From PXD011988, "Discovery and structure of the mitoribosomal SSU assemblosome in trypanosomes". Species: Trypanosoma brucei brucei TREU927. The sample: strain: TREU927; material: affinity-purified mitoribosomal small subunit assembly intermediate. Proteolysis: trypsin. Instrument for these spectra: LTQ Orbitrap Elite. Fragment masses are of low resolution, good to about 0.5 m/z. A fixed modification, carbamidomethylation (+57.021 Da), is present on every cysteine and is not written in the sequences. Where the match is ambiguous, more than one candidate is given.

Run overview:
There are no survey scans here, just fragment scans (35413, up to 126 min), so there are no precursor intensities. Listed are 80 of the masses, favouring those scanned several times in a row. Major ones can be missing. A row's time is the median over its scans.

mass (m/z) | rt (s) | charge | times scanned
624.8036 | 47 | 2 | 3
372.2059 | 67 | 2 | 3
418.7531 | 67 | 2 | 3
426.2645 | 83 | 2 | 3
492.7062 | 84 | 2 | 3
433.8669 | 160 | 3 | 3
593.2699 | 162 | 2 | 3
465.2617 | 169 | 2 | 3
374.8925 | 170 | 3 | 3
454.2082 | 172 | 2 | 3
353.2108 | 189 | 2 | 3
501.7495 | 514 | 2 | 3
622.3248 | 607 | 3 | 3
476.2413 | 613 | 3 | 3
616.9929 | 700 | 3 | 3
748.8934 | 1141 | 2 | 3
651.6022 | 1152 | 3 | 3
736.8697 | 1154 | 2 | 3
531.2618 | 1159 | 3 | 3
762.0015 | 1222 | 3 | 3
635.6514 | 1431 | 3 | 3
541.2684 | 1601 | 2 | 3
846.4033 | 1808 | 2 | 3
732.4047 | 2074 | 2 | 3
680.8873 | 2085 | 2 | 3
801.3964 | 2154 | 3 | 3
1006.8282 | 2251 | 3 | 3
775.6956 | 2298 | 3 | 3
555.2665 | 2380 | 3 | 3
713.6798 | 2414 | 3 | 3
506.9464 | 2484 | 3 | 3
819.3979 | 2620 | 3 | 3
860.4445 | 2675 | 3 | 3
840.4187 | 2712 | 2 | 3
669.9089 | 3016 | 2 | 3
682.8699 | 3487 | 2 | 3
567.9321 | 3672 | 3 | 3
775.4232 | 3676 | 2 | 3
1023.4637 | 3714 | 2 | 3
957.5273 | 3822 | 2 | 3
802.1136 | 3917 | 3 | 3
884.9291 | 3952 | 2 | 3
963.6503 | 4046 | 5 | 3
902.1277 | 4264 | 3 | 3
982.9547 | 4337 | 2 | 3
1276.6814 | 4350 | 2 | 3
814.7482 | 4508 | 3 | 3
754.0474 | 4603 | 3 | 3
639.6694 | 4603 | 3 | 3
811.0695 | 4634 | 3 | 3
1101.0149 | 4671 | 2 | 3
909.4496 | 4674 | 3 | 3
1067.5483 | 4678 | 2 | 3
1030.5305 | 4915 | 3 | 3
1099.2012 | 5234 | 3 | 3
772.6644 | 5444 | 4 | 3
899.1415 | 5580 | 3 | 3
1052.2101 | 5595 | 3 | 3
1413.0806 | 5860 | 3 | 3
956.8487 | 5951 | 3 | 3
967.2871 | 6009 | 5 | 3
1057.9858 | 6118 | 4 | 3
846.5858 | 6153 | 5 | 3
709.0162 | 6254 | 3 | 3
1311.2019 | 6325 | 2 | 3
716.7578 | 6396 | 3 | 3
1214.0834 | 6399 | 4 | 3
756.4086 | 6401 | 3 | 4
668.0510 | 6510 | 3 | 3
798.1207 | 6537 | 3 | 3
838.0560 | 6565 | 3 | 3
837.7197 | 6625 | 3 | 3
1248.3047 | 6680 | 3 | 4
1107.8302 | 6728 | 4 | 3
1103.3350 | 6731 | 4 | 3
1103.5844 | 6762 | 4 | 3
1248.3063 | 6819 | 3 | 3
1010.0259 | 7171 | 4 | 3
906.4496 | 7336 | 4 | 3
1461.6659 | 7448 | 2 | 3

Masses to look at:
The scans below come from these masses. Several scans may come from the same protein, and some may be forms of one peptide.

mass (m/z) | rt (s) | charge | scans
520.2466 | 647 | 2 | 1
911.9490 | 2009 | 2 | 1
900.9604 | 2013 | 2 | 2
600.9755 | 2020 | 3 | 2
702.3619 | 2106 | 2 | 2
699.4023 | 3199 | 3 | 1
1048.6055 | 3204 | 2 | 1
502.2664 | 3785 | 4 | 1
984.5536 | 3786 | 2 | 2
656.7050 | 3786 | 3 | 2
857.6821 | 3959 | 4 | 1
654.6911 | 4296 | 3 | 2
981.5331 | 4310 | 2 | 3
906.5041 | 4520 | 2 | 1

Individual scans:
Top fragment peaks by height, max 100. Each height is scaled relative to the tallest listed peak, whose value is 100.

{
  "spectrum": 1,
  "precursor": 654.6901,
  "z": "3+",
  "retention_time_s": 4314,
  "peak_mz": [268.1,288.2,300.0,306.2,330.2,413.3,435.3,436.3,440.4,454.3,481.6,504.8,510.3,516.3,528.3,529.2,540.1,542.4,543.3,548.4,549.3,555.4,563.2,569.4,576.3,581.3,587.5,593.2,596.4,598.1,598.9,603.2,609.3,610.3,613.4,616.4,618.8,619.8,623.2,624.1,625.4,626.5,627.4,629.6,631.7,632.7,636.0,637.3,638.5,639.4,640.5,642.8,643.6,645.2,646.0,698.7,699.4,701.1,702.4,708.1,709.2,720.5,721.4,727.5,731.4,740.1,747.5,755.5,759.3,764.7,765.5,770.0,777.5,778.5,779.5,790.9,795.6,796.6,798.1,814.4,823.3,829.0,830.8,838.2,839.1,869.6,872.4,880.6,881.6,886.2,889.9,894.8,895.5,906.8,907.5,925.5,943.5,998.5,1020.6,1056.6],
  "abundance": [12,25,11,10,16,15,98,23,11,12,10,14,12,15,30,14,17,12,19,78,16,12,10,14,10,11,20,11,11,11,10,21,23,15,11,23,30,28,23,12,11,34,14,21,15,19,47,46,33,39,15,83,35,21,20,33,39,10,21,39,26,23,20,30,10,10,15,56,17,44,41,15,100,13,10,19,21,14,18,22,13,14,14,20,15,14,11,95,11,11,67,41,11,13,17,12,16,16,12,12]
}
Match: AITELQASELEGATLFLR
Certainty: confident
Protein: RNA-binding protein, putative (Tb10.406.0050, Q389P7)
Marked peaks:
288.2 → y2
435.3 → y3
548.4 → y4
720.5 → y6
777.5 → y7
889.9 → y16²⁺
528.3 → b5
727.5 → b7
814.4 → b8
943.5 → b9
1056.6 → b10
708.1 → b14²⁺
764.7 → b15²⁺
894.8 → b17²⁺
702.4 → y6-H2O
755.5 → b15-H2O²⁺
510.3 → y9²⁺ or b5-H2O
436.3 → y3 13C
529.2 → b5 13C
549.3 → y4 13C
778.5 → y7 13C

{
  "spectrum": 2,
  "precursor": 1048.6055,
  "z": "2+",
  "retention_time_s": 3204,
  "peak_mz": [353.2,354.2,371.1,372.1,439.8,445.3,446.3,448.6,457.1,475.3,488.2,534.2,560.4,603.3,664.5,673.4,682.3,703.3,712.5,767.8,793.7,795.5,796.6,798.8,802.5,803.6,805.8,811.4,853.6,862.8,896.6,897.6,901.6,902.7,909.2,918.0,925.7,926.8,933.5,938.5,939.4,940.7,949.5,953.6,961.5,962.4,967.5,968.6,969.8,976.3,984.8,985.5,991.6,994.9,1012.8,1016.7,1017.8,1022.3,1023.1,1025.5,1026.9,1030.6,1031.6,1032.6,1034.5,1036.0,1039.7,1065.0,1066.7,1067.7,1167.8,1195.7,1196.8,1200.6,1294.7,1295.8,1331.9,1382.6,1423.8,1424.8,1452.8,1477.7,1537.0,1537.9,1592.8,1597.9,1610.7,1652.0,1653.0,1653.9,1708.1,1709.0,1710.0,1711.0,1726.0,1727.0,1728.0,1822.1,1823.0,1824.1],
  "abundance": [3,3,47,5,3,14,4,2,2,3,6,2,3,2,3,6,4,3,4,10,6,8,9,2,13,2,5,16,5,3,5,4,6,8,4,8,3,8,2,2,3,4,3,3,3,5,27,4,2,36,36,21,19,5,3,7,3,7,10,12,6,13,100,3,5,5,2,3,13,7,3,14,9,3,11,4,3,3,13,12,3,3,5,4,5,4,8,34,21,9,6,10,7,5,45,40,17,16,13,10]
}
Match: RVDPLTLTAVEVEIDGIKK
Certainty: confident
Protein: RNA-binding protein, putative (Tb10.406.0050, Q389P7)
Marked peaks:
445.3 → y4
560.4 → y5
673.4 → y6
802.5 → y7
901.6 → y8
1030.6 → y9
1200.6 → y11
1726.0 → y16
371.1 → b3
682.3 → b6
795.5 → b7
896.6 → b8
967.5 → b9
1066.7 → b10
1195.7 → b11
1294.7 → b12
1423.8 → b13
1537.0 → b14
1652.0 → b15
1709.0 → b16
1822.1 → b17
1708.1 → y16-H2O
353.2 → b3-H2O
354.2 → b3-NH3
664.5 → b6-H2O
949.5 → b9-H2O
1039.7 → precursor-H2O²⁺
372.1 → b3 13C
446.3 → y4 13C
803.6 → y7 13C
897.6 → b8 13C
968.6 → b9 13C
1067.7 → b10 13C
1196.8 → b11 13C
1295.8 → b12 13C
1424.8 → b13 13C
1537.9 → b14 13C
1653.0 → b15 13C
1710.0 → b16 13C
1727.0 → y16 13C

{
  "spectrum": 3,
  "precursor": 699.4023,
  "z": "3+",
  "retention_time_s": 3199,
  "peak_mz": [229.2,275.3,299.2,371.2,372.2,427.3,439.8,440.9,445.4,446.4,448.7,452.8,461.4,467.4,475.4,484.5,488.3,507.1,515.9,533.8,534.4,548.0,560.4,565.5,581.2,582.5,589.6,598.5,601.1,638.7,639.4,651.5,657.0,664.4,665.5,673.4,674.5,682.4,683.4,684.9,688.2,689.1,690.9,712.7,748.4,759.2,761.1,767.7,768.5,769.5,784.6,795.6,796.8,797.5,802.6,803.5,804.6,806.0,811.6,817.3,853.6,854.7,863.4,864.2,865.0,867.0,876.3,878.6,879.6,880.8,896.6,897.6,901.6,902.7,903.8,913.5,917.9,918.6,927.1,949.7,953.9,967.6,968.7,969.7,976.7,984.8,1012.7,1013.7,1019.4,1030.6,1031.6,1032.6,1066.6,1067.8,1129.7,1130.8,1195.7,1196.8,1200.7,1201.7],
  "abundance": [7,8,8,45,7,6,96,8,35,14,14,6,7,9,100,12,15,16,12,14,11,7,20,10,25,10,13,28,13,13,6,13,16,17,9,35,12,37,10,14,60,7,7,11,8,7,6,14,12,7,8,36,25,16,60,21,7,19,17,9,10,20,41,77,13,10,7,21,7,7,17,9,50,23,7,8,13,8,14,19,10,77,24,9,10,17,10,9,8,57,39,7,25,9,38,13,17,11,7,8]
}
The same neutral mass as scan 2, in a different charge state and at about the same time. Recurring here: that scan's b11, y4, y5, y6, y7, y8, y9 and y11.
Match: RVDPLTLTAVEVEIDGIKK
Certainty: confident
Protein: RNA-binding protein, putative (Tb10.406.0050, Q389P7)
Marked peaks:
275.3 → y2
445.4 → y4
560.4 → y5
673.4 → y6
802.6 → y7
901.6 → y8
1030.6 → y9
515.9 → y9²⁺
1129.7 → y10
565.5 → y10²⁺
1200.7 → y11
601.1 → y11²⁺
651.5 → y12²⁺
863.4 → y16²⁺
371.2 → b3
581.2 → b5
682.4 → b6
795.6 → b7
896.6 → b8
967.6 → b9
484.5 → b9²⁺
1066.6 → b10
533.8 → b10²⁺
1195.7 → b11
598.5 → b11²⁺
712.7 → b13²⁺
427.3 → y4-H2O
664.4 → b6-H2O
878.6 → b8-H2O
475.4 → b9-H2O²⁺
372.2 → b3 13C
446.4 → y4 13C
665.5 → b6-H2O 13C
674.5 → y6 13C
683.4 → b6 13C
803.5 → y7 13C
897.6 → b8 13C
902.7 → y8 13C
968.7 → b9 13C
1031.6 → y9 13C
1067.8 → b10 13C
1130.8 → y10 13C
1196.8 → b11 13C

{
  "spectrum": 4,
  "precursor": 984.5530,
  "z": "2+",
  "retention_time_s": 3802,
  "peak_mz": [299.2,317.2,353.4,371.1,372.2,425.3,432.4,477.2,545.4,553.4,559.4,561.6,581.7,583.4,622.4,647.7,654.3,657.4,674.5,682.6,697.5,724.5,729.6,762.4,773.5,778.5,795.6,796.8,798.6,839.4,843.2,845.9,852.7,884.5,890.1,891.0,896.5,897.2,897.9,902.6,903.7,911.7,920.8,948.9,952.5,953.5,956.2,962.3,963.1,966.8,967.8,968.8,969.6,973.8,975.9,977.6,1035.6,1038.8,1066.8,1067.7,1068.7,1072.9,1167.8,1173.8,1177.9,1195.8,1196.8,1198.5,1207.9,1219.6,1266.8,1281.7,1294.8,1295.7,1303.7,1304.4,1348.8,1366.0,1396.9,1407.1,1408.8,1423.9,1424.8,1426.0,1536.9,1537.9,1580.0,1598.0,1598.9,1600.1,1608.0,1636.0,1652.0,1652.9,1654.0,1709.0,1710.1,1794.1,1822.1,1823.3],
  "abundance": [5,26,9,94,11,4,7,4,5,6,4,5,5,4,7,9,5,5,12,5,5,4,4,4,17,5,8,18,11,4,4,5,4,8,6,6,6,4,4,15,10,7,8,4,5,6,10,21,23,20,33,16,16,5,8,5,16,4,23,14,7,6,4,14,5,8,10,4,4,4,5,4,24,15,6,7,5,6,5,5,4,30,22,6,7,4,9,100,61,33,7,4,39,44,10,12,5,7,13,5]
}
Against scan 3, this peptide measures about 128.09 Da lighter. Shared peaks include scan 3's b3, b6, b7, b8, b9, b10 and b11. Moved by the same mass: that scan's y4 to 317.2 (y3 here), y5 to 432.4 (y4 here), y6 to 545.4 (y5 here), y7 to 674.5 (y6 here), y8 to 773.5 (y7 here).
Match: RVDPLTLTAVEVEIDGIK
Certainty: confident
Protein: RNA-binding protein, putative (Tb10.406.0050, Q389P7)
Marked peaks:
317.2 → y3
432.4 → y4
545.4 → y5
674.5 → y6
773.5 → y7
902.6 → y8
1173.8 → y11
1598.0 → y15
371.1 → b3
682.6 → b6
795.6 → b7
896.5 → b8
967.8 → b9
1066.8 → b10
1195.8 → b11
1294.8 → b12
1423.9 → b13
1536.9 → b14
1652.0 → b15
1709.0 → b16
1822.1 → b17
299.2 → y3-H2O
657.4 → y6-NH3
884.5 → y8-H2O
1580.0 → y15-H2O
353.4 → b3-H2O
778.5 → b7-NH3
553.4 → a5
372.2 → b3 13C
903.7 → y8 13C
968.8 → b9 13C
1067.7 → b10 13C
1295.7 → b12 13C
1424.8 → b13 13C
1537.9 → b14 13C
1598.9 → y15 13C
1652.9 → b15 13C
1710.1 → b16 13C

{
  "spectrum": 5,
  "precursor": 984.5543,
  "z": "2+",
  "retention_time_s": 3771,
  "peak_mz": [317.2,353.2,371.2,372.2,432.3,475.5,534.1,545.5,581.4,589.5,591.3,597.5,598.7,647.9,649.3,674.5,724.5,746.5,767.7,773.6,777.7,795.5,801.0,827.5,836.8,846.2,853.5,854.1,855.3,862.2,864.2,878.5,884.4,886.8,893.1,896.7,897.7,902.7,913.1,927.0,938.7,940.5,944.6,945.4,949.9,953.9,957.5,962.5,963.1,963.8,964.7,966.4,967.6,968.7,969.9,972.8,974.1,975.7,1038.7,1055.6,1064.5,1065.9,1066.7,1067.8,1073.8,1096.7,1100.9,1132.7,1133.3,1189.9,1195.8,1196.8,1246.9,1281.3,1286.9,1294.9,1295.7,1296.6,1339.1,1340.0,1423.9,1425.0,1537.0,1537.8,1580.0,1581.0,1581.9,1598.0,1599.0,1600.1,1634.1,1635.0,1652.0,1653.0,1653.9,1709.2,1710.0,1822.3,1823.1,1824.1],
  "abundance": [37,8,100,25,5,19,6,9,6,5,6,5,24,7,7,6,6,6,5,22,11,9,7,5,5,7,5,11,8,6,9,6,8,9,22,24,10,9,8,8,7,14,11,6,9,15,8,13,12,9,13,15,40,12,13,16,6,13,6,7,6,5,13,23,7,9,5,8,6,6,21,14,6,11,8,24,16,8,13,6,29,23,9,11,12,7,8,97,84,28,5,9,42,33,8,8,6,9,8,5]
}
The same precursor as scan 4. Recurring here: scan 4's b17, y3, y4, y5, y6, y7, y8 and y15.
Match: RVDPLTLTAVEVEIDGIK
Certainty: confident
Protein: RNA-binding protein, putative (Tb10.406.0050, Q389P7)
Marked peaks:
317.2 → y3
432.3 → y4
545.5 → y5
674.5 → y6
773.6 → y7
902.7 → y8
1286.9 → y12
1598.0 → y15
371.2 → b3
581.4 → b5
795.5 → b7
896.7 → b8
967.6 → b9
1066.7 → b10
1195.8 → b11
598.7 → b11²⁺
1294.9 → b12
1423.9 → b13
1537.0 → b14
1652.0 → b15
1709.2 → b16
1822.3 → b17
1055.6 → y10-NH3
1580.0 → y15-H2O
353.2 → b3-H2O
777.7 → b7-H2O
878.5 → b8-H2O
1634.1 → b15-H2O
1635.0 → b15-NH3
767.7 → a7
1038.7 → a10
975.7 → precursor-H2O²⁺
372.2 → b3 13C
897.7 → b8 13C
968.7 → b9 13C
1196.8 → b11 13C
1425.0 → b13 13C
1537.8 → b14 13C
1599.0 → y15 13C
1653.0 → b15 13C
1710.0 → b16 13C
1823.1 → b17 13C

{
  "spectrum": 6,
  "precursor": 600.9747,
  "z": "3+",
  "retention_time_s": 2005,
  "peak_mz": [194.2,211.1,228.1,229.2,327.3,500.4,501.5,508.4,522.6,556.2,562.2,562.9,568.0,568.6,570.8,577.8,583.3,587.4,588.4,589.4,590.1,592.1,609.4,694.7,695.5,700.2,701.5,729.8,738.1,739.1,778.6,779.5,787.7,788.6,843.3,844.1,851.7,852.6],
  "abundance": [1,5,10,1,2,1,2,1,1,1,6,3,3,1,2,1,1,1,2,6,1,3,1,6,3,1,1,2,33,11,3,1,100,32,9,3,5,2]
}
Match: VQVSGLSDETTWHTLK
Certainty: probable
Protein: RNA-binding protein, putative (Tb10.406.0050, Q389P7)
Marked peaks:
694.7 → y12²⁺
738.1 → y13²⁺
787.7 → y14²⁺
851.7 → y15²⁺
568.0 → y15³⁺
228.1 → b2
778.6 → y14-H2O²⁺
843.3 → y15-NH3²⁺
211.1 → b2-NH3

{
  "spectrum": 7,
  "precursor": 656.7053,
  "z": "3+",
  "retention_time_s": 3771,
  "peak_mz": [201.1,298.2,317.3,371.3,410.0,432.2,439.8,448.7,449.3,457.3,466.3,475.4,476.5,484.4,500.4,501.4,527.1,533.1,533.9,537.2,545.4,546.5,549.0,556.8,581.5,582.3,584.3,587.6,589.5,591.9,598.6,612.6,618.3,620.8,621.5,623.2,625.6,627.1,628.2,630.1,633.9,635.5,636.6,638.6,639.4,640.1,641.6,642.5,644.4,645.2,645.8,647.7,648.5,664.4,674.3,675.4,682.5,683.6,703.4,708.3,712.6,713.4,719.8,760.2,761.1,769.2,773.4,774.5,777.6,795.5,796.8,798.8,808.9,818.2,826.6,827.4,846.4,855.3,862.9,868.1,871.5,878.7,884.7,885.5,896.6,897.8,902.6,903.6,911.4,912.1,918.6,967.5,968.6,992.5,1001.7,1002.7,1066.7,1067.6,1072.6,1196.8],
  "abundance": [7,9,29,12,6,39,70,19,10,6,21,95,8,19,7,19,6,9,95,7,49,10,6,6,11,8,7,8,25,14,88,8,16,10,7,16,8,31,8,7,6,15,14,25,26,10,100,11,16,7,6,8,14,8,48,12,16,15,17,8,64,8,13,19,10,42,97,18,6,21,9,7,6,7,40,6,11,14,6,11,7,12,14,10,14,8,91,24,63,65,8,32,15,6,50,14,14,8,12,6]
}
The same neutral mass as scan 5, at another charge and at about the same time. The peaks in common include that scan's b10, b11²⁺, y3, y4, y5, y6, y7 and y8.
Match: RVDPLTLTAVEVEIDGIK
Certainty: confident
Protein: RNA-binding protein, putative (Tb10.406.0050, Q389P7)
Marked peaks:
317.3 → y3
432.2 → y4
545.4 → y5
674.3 → y6
773.4 → y7
902.6 → y8
1001.7 → y9
501.4 → y9²⁺
1072.6 → y10
587.6 → y11²⁺
371.3 → b3
581.5 → b5
682.5 → b6
795.5 → b7
896.6 → b8
967.5 → b9
484.4 → b9²⁺
1066.7 → b10
533.9 → b10²⁺
598.6 → b11²⁺
712.6 → b13²⁺
769.2 → b14²⁺
826.6 → b15²⁺
855.3 → b16²⁺
911.4 → b17²⁺
664.4 → b6-H2O
777.6 → b7-H2O
589.5 → b11-H2O²⁺
546.5 → y5 13C
675.4 → y6 13C
774.5 → y7 13C
903.6 → y8 13C
968.6 → b9 13C
1002.7 → y9 13C
1067.6 → b10 13C

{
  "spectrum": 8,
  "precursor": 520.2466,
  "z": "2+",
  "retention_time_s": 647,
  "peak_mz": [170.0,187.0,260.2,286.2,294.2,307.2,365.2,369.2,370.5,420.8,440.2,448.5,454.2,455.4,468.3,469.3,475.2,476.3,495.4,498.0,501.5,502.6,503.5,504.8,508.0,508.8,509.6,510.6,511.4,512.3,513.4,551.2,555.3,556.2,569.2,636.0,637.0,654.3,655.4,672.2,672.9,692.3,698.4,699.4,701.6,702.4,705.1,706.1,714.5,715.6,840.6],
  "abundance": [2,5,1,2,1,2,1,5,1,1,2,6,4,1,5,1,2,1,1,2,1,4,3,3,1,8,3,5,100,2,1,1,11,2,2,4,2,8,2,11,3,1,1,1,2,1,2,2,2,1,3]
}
Match: QAGEVTFCK
Certainty: confident
Protein: RNA-binding protein, putative (Tb10.406.0050, Q389P7)
Marked peaks:
307.2 → y2
454.2 → y3
555.3 → y4
654.3 → y5
369.2 → b4-NH3
468.3 → b5-NH3
511.4 → precursor-H2O²⁺
469.3 → b5-NH3 13C
556.2 → y4 13C
655.4 → y5 13C

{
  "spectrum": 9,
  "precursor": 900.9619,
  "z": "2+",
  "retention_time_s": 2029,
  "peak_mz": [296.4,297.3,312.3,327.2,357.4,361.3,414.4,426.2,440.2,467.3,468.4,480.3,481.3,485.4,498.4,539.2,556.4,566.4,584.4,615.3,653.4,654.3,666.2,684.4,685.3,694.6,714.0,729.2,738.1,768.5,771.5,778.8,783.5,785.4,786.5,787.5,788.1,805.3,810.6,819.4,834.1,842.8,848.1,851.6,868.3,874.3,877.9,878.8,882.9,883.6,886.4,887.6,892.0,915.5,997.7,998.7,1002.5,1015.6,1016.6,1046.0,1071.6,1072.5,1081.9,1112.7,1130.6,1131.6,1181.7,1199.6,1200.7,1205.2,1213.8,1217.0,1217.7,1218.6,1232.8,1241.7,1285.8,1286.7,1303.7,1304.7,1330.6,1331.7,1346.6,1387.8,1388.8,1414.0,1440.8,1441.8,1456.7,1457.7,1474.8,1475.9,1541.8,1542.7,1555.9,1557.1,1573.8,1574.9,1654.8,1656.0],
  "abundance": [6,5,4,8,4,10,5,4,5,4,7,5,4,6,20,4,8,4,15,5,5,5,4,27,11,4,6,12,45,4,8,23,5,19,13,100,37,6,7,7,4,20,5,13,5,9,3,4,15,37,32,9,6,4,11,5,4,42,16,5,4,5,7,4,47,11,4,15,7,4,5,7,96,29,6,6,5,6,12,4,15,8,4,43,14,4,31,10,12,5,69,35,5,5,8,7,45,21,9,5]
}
Same neutral mass as scan 6, at another charge and at about the same time. Recurring here: scan 6's y12²⁺, y13²⁺, y14²⁺ and y15²⁺.
Match: VQVSGLSDETTWHTLK
Certainty: confident
Protein: RNA-binding protein, putative (Tb10.406.0050, Q389P7)
Marked peaks:
361.3 → y3
498.4 → y4
684.4 → y5
785.4 → y6
886.4 → y7
1015.6 → y8
1130.6 → y9
1217.7 → y10
1330.6 → y11
1387.8 → y12
694.6 → y12²⁺
1474.8 → y13
738.1 → y13²⁺
1573.8 → y14
787.5 → y14²⁺
851.6 → y15²⁺
327.2 → b3
414.4 → b4
584.4 → b6
915.5 → b9
1303.7 → b12
1440.8 → b13
1541.8 → b14
771.5 → b14²⁺
1654.8 → b15
480.3 → y4-H2O
997.7 → y8-H2O
1112.7 → y9-H2O
1199.6 → y10-H2O
1456.7 → y13-H2O
729.2 → y13-H2O²⁺
1555.9 → y14-H2O
566.4 → b6-H2O
653.4 → b7-H2O
654.3 → b7-NH3
1285.8 → b12-H2O
1286.7 → b12-NH3
556.4 → a6
892.0 → precursor-H2O²⁺
685.3 → y5 13C
998.7 → y8-H2O 13C
1131.6 → y9 13C
1218.6 → y10 13C
1304.7 → b12 13C
1331.7 → y11 13C
1388.8 → y12 13C
1441.8 → b13 13C
1475.9 → y13 13C
1542.7 → b14 13C
1557.1 → y14-H2O 13C
1574.9 → y14 13C
1656.0 → b15 13C

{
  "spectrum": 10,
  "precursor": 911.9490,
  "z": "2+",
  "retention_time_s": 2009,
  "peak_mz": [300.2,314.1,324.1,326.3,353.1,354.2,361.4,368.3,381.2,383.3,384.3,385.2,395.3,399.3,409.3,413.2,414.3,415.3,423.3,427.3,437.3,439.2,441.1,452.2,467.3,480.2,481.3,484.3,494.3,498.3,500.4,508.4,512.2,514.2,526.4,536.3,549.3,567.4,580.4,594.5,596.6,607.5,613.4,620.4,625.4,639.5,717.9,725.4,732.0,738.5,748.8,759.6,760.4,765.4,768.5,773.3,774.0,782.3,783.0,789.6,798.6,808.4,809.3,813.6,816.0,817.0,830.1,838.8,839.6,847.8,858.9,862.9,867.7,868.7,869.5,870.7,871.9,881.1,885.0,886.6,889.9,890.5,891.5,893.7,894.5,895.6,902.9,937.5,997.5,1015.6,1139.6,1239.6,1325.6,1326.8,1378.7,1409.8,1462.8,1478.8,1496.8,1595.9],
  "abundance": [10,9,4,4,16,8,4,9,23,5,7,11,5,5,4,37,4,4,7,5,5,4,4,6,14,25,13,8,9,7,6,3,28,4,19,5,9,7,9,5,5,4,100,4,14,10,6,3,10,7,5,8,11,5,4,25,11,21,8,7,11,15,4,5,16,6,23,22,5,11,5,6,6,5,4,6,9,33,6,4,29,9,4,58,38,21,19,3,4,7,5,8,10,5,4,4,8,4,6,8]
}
Relative to scan 9, this peptide measures about 21.97 Da heavier. The peaks in common include scan 9's y3, y4, y7 and y8. Moved by the same mass: scan 9's b9 to 937.5, b12 to 1325.6, b13 to 1462.8, y10 to 1239.6, y13 to 1496.8.
Match: VQVSGLSDETTWHTLK with a sodium ion in place of a proton (+21.982 Da) (unlocalised)
Certainty: probable
Protein: RNA-binding protein, putative (Tb10.406.0050, Q389P7)
Marked peaks:
361.4 → y3
498.3 → y4
886.6 → y7
1015.6 → y8
508.4 → y8²⁺
1239.6 → y10
620.4 → y10²⁺
1496.8 → y13
1595.9 → y14
798.6 → y14²⁺
808.4 → b8
937.5 → b9
1139.6 → b11
1325.6 → b12
1462.8 → b13
732.0 → b13²⁺
480.2 → y4-H2O
768.5 → y6-NH3
997.5 → y8-H2O
1478.8 → y13-H2O
567.4 → b6-NH3
902.9 → precursor-H2O²⁺
809.3 → b8 13C
1326.8 → b12 13C

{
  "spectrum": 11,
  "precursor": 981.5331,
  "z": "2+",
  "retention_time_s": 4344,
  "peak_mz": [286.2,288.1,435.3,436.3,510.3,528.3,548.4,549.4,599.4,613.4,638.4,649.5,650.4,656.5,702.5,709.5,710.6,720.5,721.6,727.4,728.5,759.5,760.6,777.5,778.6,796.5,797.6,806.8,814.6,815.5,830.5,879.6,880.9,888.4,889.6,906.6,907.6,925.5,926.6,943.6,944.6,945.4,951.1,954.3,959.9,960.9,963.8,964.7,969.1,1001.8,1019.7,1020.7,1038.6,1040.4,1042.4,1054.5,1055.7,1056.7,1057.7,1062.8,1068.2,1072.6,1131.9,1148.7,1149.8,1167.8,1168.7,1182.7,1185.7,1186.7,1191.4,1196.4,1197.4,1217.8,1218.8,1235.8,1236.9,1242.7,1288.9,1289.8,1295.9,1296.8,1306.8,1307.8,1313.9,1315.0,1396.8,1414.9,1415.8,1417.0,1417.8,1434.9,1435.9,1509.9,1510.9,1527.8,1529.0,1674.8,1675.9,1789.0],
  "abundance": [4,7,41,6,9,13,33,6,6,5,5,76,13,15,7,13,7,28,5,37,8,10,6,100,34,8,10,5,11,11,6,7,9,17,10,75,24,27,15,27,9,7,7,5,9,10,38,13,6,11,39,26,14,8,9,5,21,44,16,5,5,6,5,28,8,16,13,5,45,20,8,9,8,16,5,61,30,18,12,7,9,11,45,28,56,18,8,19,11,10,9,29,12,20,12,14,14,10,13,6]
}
Same neutral mass as scan 1, in a different charge state and at about the same time. The peaks in common include that scan's b7, b8, b9, b10, y3, y4, y6 and y7.
Match: AITELQASELEGATLFLR
Certainty: confident
Protein: RNA-binding protein, putative (Tb10.406.0050, Q389P7)
Marked peaks:
435.3 → y3
548.4 → y4
649.5 → y5
720.5 → y6
777.5 → y7
906.6 → y8
1019.7 → y9
1148.7 → y10
1235.8 → y11
1306.8 → y12
1434.9 → y13
286.2 → b3
528.3 → b5
656.5 → b6
727.4 → b7
814.6 → b8
943.6 → b9
1056.7 → b10
1185.7 → b11
1242.7 → b12
1313.9 → b13
1414.9 → b14
1527.8 → b15
1674.8 → b16
702.5 → y6-H2O
759.5 → y7-H2O
510.3 → b5-H2O
638.4 → b6-H2O
709.5 → b7-H2O
796.5 → b8-H2O
797.6 → b8-NH3
925.5 → b9-H2O
1038.6 → b10-H2O
1296.8 → b13-NH3
1396.8 → b14-H2O
1509.9 → b15-H2O
436.3 → y3 13C
549.4 → y4 13C
650.4 → y5 13C
721.6 → y6 13C
728.5 → b7 13C
778.6 → y7 13C
907.6 → y8 13C
926.6 → b9-H2O 13C
944.6 → b9 13C
1020.7 → y9 13C
1057.7 → b10 13C
1149.8 → y10 13C
1186.7 → b11 13C
1236.9 → y11 13C
1307.8 → y12 13C
1315.0 → b13 13C
1415.8 → b14 13C
1435.9 → y13 13C
1675.9 → b16 13C

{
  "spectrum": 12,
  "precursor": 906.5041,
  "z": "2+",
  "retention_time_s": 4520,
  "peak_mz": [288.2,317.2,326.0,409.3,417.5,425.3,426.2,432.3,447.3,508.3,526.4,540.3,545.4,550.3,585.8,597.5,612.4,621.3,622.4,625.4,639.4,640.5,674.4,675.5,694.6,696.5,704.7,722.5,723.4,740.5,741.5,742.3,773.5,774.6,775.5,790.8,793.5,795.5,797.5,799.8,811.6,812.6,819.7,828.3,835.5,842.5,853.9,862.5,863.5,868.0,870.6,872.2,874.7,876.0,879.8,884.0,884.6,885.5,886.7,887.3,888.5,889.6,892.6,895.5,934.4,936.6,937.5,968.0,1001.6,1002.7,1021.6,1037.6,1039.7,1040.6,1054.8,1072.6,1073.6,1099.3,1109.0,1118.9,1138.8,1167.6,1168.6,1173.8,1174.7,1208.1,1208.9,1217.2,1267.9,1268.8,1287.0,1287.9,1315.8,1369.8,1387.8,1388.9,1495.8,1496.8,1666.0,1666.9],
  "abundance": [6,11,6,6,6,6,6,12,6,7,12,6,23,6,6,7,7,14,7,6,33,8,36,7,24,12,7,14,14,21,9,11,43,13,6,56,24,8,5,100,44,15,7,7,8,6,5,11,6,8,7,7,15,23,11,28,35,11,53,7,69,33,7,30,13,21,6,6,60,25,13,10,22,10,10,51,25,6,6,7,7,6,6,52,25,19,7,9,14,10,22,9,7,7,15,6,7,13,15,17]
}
Against scan 4, the neutral mass is about 156.10 Da lighter. Shared peaks include scan 4's y3, y4, y5, y6, y7 and y11. Shifted by that mass: that scan's b6 to 526.4 (b5 here), b7 to 639.4 (b6 here), b8 to 740.5 (b7 here), b9 to 811.6 (b8 here), b11 to 1039.7 (b10 here).
Match: VDPLTLTAVEVEIDGIK
Certainty: confident
Protein: RNA-binding protein, putative (Tb10.406.0050, Q389P7)
Marked peaks:
317.2 → y3
432.3 → y4
545.4 → y5
674.4 → y6
773.5 → y7
1001.6 → y9
1072.6 → y10
1173.8 → y11
1387.8 → y13
694.6 → y13²⁺
799.8 → y15²⁺
425.3 → b4
526.4 → b5
639.4 → b6
740.5 → b7
811.6 → b8
1039.7 → b10
1138.8 → b11
1267.9 → b12
1495.8 → b14
1666.0 → b16
1369.8 → y13-H2O
508.3 → b5-H2O
722.5 → b7-H2O
723.4 → b7-NH3
793.5 → b8-H2O
892.6 → b9-H2O
1021.6 → b10-H2O
640.5 → b6 13C
675.5 → y6 13C
741.5 → b7 13C
774.6 → y7 13C
812.6 → b8 13C
1002.7 → y9 13C
1040.6 → b10 13C
1073.6 → y10 13C
1174.7 → y11 13C
1388.9 → y13 13C
1666.9 → b16 13C

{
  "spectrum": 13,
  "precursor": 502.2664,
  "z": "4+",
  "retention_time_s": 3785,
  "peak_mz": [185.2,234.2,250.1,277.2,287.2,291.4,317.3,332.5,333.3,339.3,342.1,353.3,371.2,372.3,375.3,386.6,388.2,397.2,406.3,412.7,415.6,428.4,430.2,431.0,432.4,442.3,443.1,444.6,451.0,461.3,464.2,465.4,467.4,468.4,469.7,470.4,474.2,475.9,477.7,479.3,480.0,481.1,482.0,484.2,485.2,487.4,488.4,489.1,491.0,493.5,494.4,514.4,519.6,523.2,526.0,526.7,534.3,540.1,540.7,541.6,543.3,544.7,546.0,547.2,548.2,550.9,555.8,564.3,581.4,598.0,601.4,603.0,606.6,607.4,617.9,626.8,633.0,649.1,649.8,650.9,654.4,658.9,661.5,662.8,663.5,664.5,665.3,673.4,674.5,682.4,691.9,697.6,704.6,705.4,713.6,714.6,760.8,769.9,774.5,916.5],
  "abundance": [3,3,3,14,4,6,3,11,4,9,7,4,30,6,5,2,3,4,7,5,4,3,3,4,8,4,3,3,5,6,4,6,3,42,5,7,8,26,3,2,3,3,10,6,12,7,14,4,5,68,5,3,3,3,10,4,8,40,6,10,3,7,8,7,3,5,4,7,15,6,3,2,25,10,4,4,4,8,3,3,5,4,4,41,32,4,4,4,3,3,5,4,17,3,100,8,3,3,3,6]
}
Relative to scan 7, this peptide measures about 37.94 Da heavier. Shared peaks include that scan's b3, b5, b6, y3 and y4. Shifted by that mass, divided by the ion's charge: that scan's y11²⁺ to 606.6.
Match: RVDPLTLTAVEVEIDGIK with a calcium ion in place of two protons (+37.947 Da); the site is not settled
Certainty: probable
Protein: RNA-binding protein, putative (Tb10.406.0050, Q389P7)
Marked peaks:
317.3 → y3
432.4 → y4
606.6 → y11²⁺
662.8 → y12²⁺
713.6 → y13²⁺
371.2 → b3
468.4 → b4
581.4 → b5
682.4 → b6
704.6 → y13-H2O²⁺
372.3 → b3 13C

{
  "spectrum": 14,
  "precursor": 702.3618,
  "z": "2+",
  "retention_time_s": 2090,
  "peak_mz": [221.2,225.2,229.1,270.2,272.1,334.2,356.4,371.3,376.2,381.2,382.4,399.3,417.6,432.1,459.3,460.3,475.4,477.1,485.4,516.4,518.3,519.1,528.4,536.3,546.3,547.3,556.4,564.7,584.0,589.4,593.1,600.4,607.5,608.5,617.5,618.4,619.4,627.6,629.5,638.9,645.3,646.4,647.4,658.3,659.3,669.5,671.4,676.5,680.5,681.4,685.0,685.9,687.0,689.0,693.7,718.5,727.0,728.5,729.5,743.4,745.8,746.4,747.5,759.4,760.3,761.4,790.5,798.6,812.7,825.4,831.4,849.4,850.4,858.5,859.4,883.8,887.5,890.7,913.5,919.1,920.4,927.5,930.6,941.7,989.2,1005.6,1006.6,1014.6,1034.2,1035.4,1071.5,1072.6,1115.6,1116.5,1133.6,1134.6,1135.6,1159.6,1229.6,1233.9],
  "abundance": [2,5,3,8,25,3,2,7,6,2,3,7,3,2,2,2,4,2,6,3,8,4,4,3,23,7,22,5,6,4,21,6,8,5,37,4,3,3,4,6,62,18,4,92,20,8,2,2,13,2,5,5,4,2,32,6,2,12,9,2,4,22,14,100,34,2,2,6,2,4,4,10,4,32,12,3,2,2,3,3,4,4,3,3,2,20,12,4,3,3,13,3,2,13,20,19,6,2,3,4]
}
Match: AVVEFVTPEDAAR
Certainty: confident
Protein: RNA-binding protein, putative (Tb10.406.0050, Q389P7)
Marked peaks:
658.3 → y6
759.4 → y7
858.5 → y8
1005.6 → y9
1134.6 → y10
617.5 → y11²⁺
270.2 → b3
399.3 → b4
546.3 → b5
645.3 → b6
746.4 → b7
1229.6 → b12
229.1 → y2-NH3
1116.5 → y10-H2O
381.2 → b4-H2O
528.4 → b5-H2O
728.5 → b7-H2O
371.3 → a4
518.3 → a5
718.5 → a7
693.7 → precursor-H2O²⁺
547.3 → b5 13C
646.4 → b6 13C
659.3 → y6 13C
747.5 → b7 13C
760.3 → y7 13C
859.4 → y8 13C
1006.6 → y9 13C
1135.6 → y10 13C

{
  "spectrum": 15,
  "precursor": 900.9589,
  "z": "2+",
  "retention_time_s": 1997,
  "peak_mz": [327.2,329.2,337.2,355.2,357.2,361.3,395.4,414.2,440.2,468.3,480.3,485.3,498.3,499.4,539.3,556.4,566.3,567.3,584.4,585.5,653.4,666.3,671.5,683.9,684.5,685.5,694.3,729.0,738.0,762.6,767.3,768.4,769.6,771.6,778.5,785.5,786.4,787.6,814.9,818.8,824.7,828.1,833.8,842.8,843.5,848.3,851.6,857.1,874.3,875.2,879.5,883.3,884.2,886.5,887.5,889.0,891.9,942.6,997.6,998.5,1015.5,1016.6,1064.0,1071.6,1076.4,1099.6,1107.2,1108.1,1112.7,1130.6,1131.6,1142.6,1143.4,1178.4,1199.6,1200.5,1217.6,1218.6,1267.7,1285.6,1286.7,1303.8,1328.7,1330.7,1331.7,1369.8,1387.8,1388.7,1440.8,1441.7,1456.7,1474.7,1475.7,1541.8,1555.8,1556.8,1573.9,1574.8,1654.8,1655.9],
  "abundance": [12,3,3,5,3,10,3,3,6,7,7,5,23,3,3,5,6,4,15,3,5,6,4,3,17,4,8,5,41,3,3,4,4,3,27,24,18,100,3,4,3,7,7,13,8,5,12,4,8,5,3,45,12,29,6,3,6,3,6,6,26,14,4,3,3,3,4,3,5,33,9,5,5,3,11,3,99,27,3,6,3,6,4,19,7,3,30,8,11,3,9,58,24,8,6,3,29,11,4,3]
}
The same neutral mass as scan 6, in a different charge state and at about the same time. The peaks in common include scan 6's y13²⁺, y14²⁺ and y15²⁺.
Match: VQVSGLSDETTWHTLK
Certainty: confident
Protein: RNA-binding protein, putative (Tb10.406.0050, Q389P7)
Marked peaks:
361.3 → y3
498.3 → y4
684.5 → y5
785.5 → y6
886.5 → y7
1015.5 → y8
1130.6 → y9
1217.6 → y10
1330.7 → y11
1387.8 → y12
1474.7 → y13
738.0 → y13²⁺
1573.9 → y14
787.6 → y14²⁺
851.6 → y15²⁺
327.2 → b3
584.4 → b6
671.5 → b7
1016.6 → b10
1440.8 → b13
1541.8 → b14
1654.8 → b15
480.3 → y4-H2O
997.6 → y8-H2O
1199.6 → y10-H2O
1369.8 → y12-H2O
1456.7 → y13-H2O
1555.8 → y14-H2O
778.5 → y14-H2O²⁺
653.4 → b7-H2O
1099.6 → b11-H2O
1285.6 → b12-H2O
556.4 → a6
499.4 → y4 13C
585.5 → b6 13C
685.5 → y5 13C
1131.6 → y9 13C
1200.5 → y10-H2O 13C
1218.6 → y10 13C
1331.7 → y11 13C
1388.7 → y12 13C
1441.7 → b13 13C
1475.7 → y13 13C
1574.8 → y14 13C
1655.9 → b15 13C

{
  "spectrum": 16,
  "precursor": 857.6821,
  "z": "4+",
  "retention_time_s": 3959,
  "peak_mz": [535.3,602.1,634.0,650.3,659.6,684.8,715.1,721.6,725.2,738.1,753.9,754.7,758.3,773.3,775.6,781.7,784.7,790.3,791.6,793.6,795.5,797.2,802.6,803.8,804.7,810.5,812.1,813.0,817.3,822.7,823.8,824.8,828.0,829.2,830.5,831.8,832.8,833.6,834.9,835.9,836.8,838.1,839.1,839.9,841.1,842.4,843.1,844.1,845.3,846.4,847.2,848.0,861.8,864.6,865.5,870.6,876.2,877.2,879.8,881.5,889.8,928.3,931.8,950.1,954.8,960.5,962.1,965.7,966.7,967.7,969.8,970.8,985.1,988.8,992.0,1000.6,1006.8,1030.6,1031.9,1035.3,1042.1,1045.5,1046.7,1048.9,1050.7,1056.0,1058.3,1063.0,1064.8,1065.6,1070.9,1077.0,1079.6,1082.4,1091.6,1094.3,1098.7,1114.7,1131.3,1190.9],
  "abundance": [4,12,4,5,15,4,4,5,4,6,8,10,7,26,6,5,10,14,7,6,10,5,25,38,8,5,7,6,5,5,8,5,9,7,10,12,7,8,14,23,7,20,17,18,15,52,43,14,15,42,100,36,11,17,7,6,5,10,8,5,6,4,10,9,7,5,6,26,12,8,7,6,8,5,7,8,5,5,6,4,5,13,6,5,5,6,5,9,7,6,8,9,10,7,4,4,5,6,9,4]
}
Match: not identified

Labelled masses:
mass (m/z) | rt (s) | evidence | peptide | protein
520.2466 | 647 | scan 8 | QAGEVTFCK | RNA-binding protein, putative (Q389P7)
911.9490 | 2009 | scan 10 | VQVSGLSDETTWHTLK, carrying a sodium ion in place of a proton (+21.982 Da) at an undetermined site | RNA-binding protein, putative (Q389P7)
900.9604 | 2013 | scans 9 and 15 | VQVSGLSDETTWHTLK | RNA-binding protein, putative (Q389P7)
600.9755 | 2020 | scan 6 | VQVSGLSDETTWHTLK | RNA-binding protein, putative (Q389P7)
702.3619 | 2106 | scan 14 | AVVEFVTPEDAAR | RNA-binding protein, putative (Q389P7)
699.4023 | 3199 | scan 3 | RVDPLTLTAVEVEIDGIKK | RNA-binding protein, putative (Q389P7)
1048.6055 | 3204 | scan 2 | RVDPLTLTAVEVEIDGIKK | RNA-binding protein, putative (Q389P7)
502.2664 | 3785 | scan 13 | RVDPLTLTAVEVEIDGIK with a calcium ion in place of two protons (+37.947 Da); the site is not settled | RNA-binding protein, putative (Q389P7)
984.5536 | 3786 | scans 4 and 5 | RVDPLTLTAVEVEIDGIK | RNA-binding protein, putative (Q389P7)
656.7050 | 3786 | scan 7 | RVDPLTLTAVEVEIDGIK | RNA-binding protein, putative (Q389P7)
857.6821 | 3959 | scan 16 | unassigned | -
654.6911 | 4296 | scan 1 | AITELQASELEGATLFLR | RNA-binding protein, putative (Q389P7)
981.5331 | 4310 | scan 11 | AITELQASELEGATLFLR | RNA-binding protein, putative (Q389P7)
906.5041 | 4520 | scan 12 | VDPLTLTAVEVEIDGIK | RNA-binding protein, putative (Q389P7)

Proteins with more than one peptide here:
- Scans 1, 2, 3, 4, 5, 6, 7, 8, 9, 10, 11, 12, 13, 14 and 15: 7 peptides of RNA-binding protein, putative (Tb10.406.0050, Q389P7). These scans cover residues 170-188, 194-209, 214-222 and 229-259 of its 320 residues.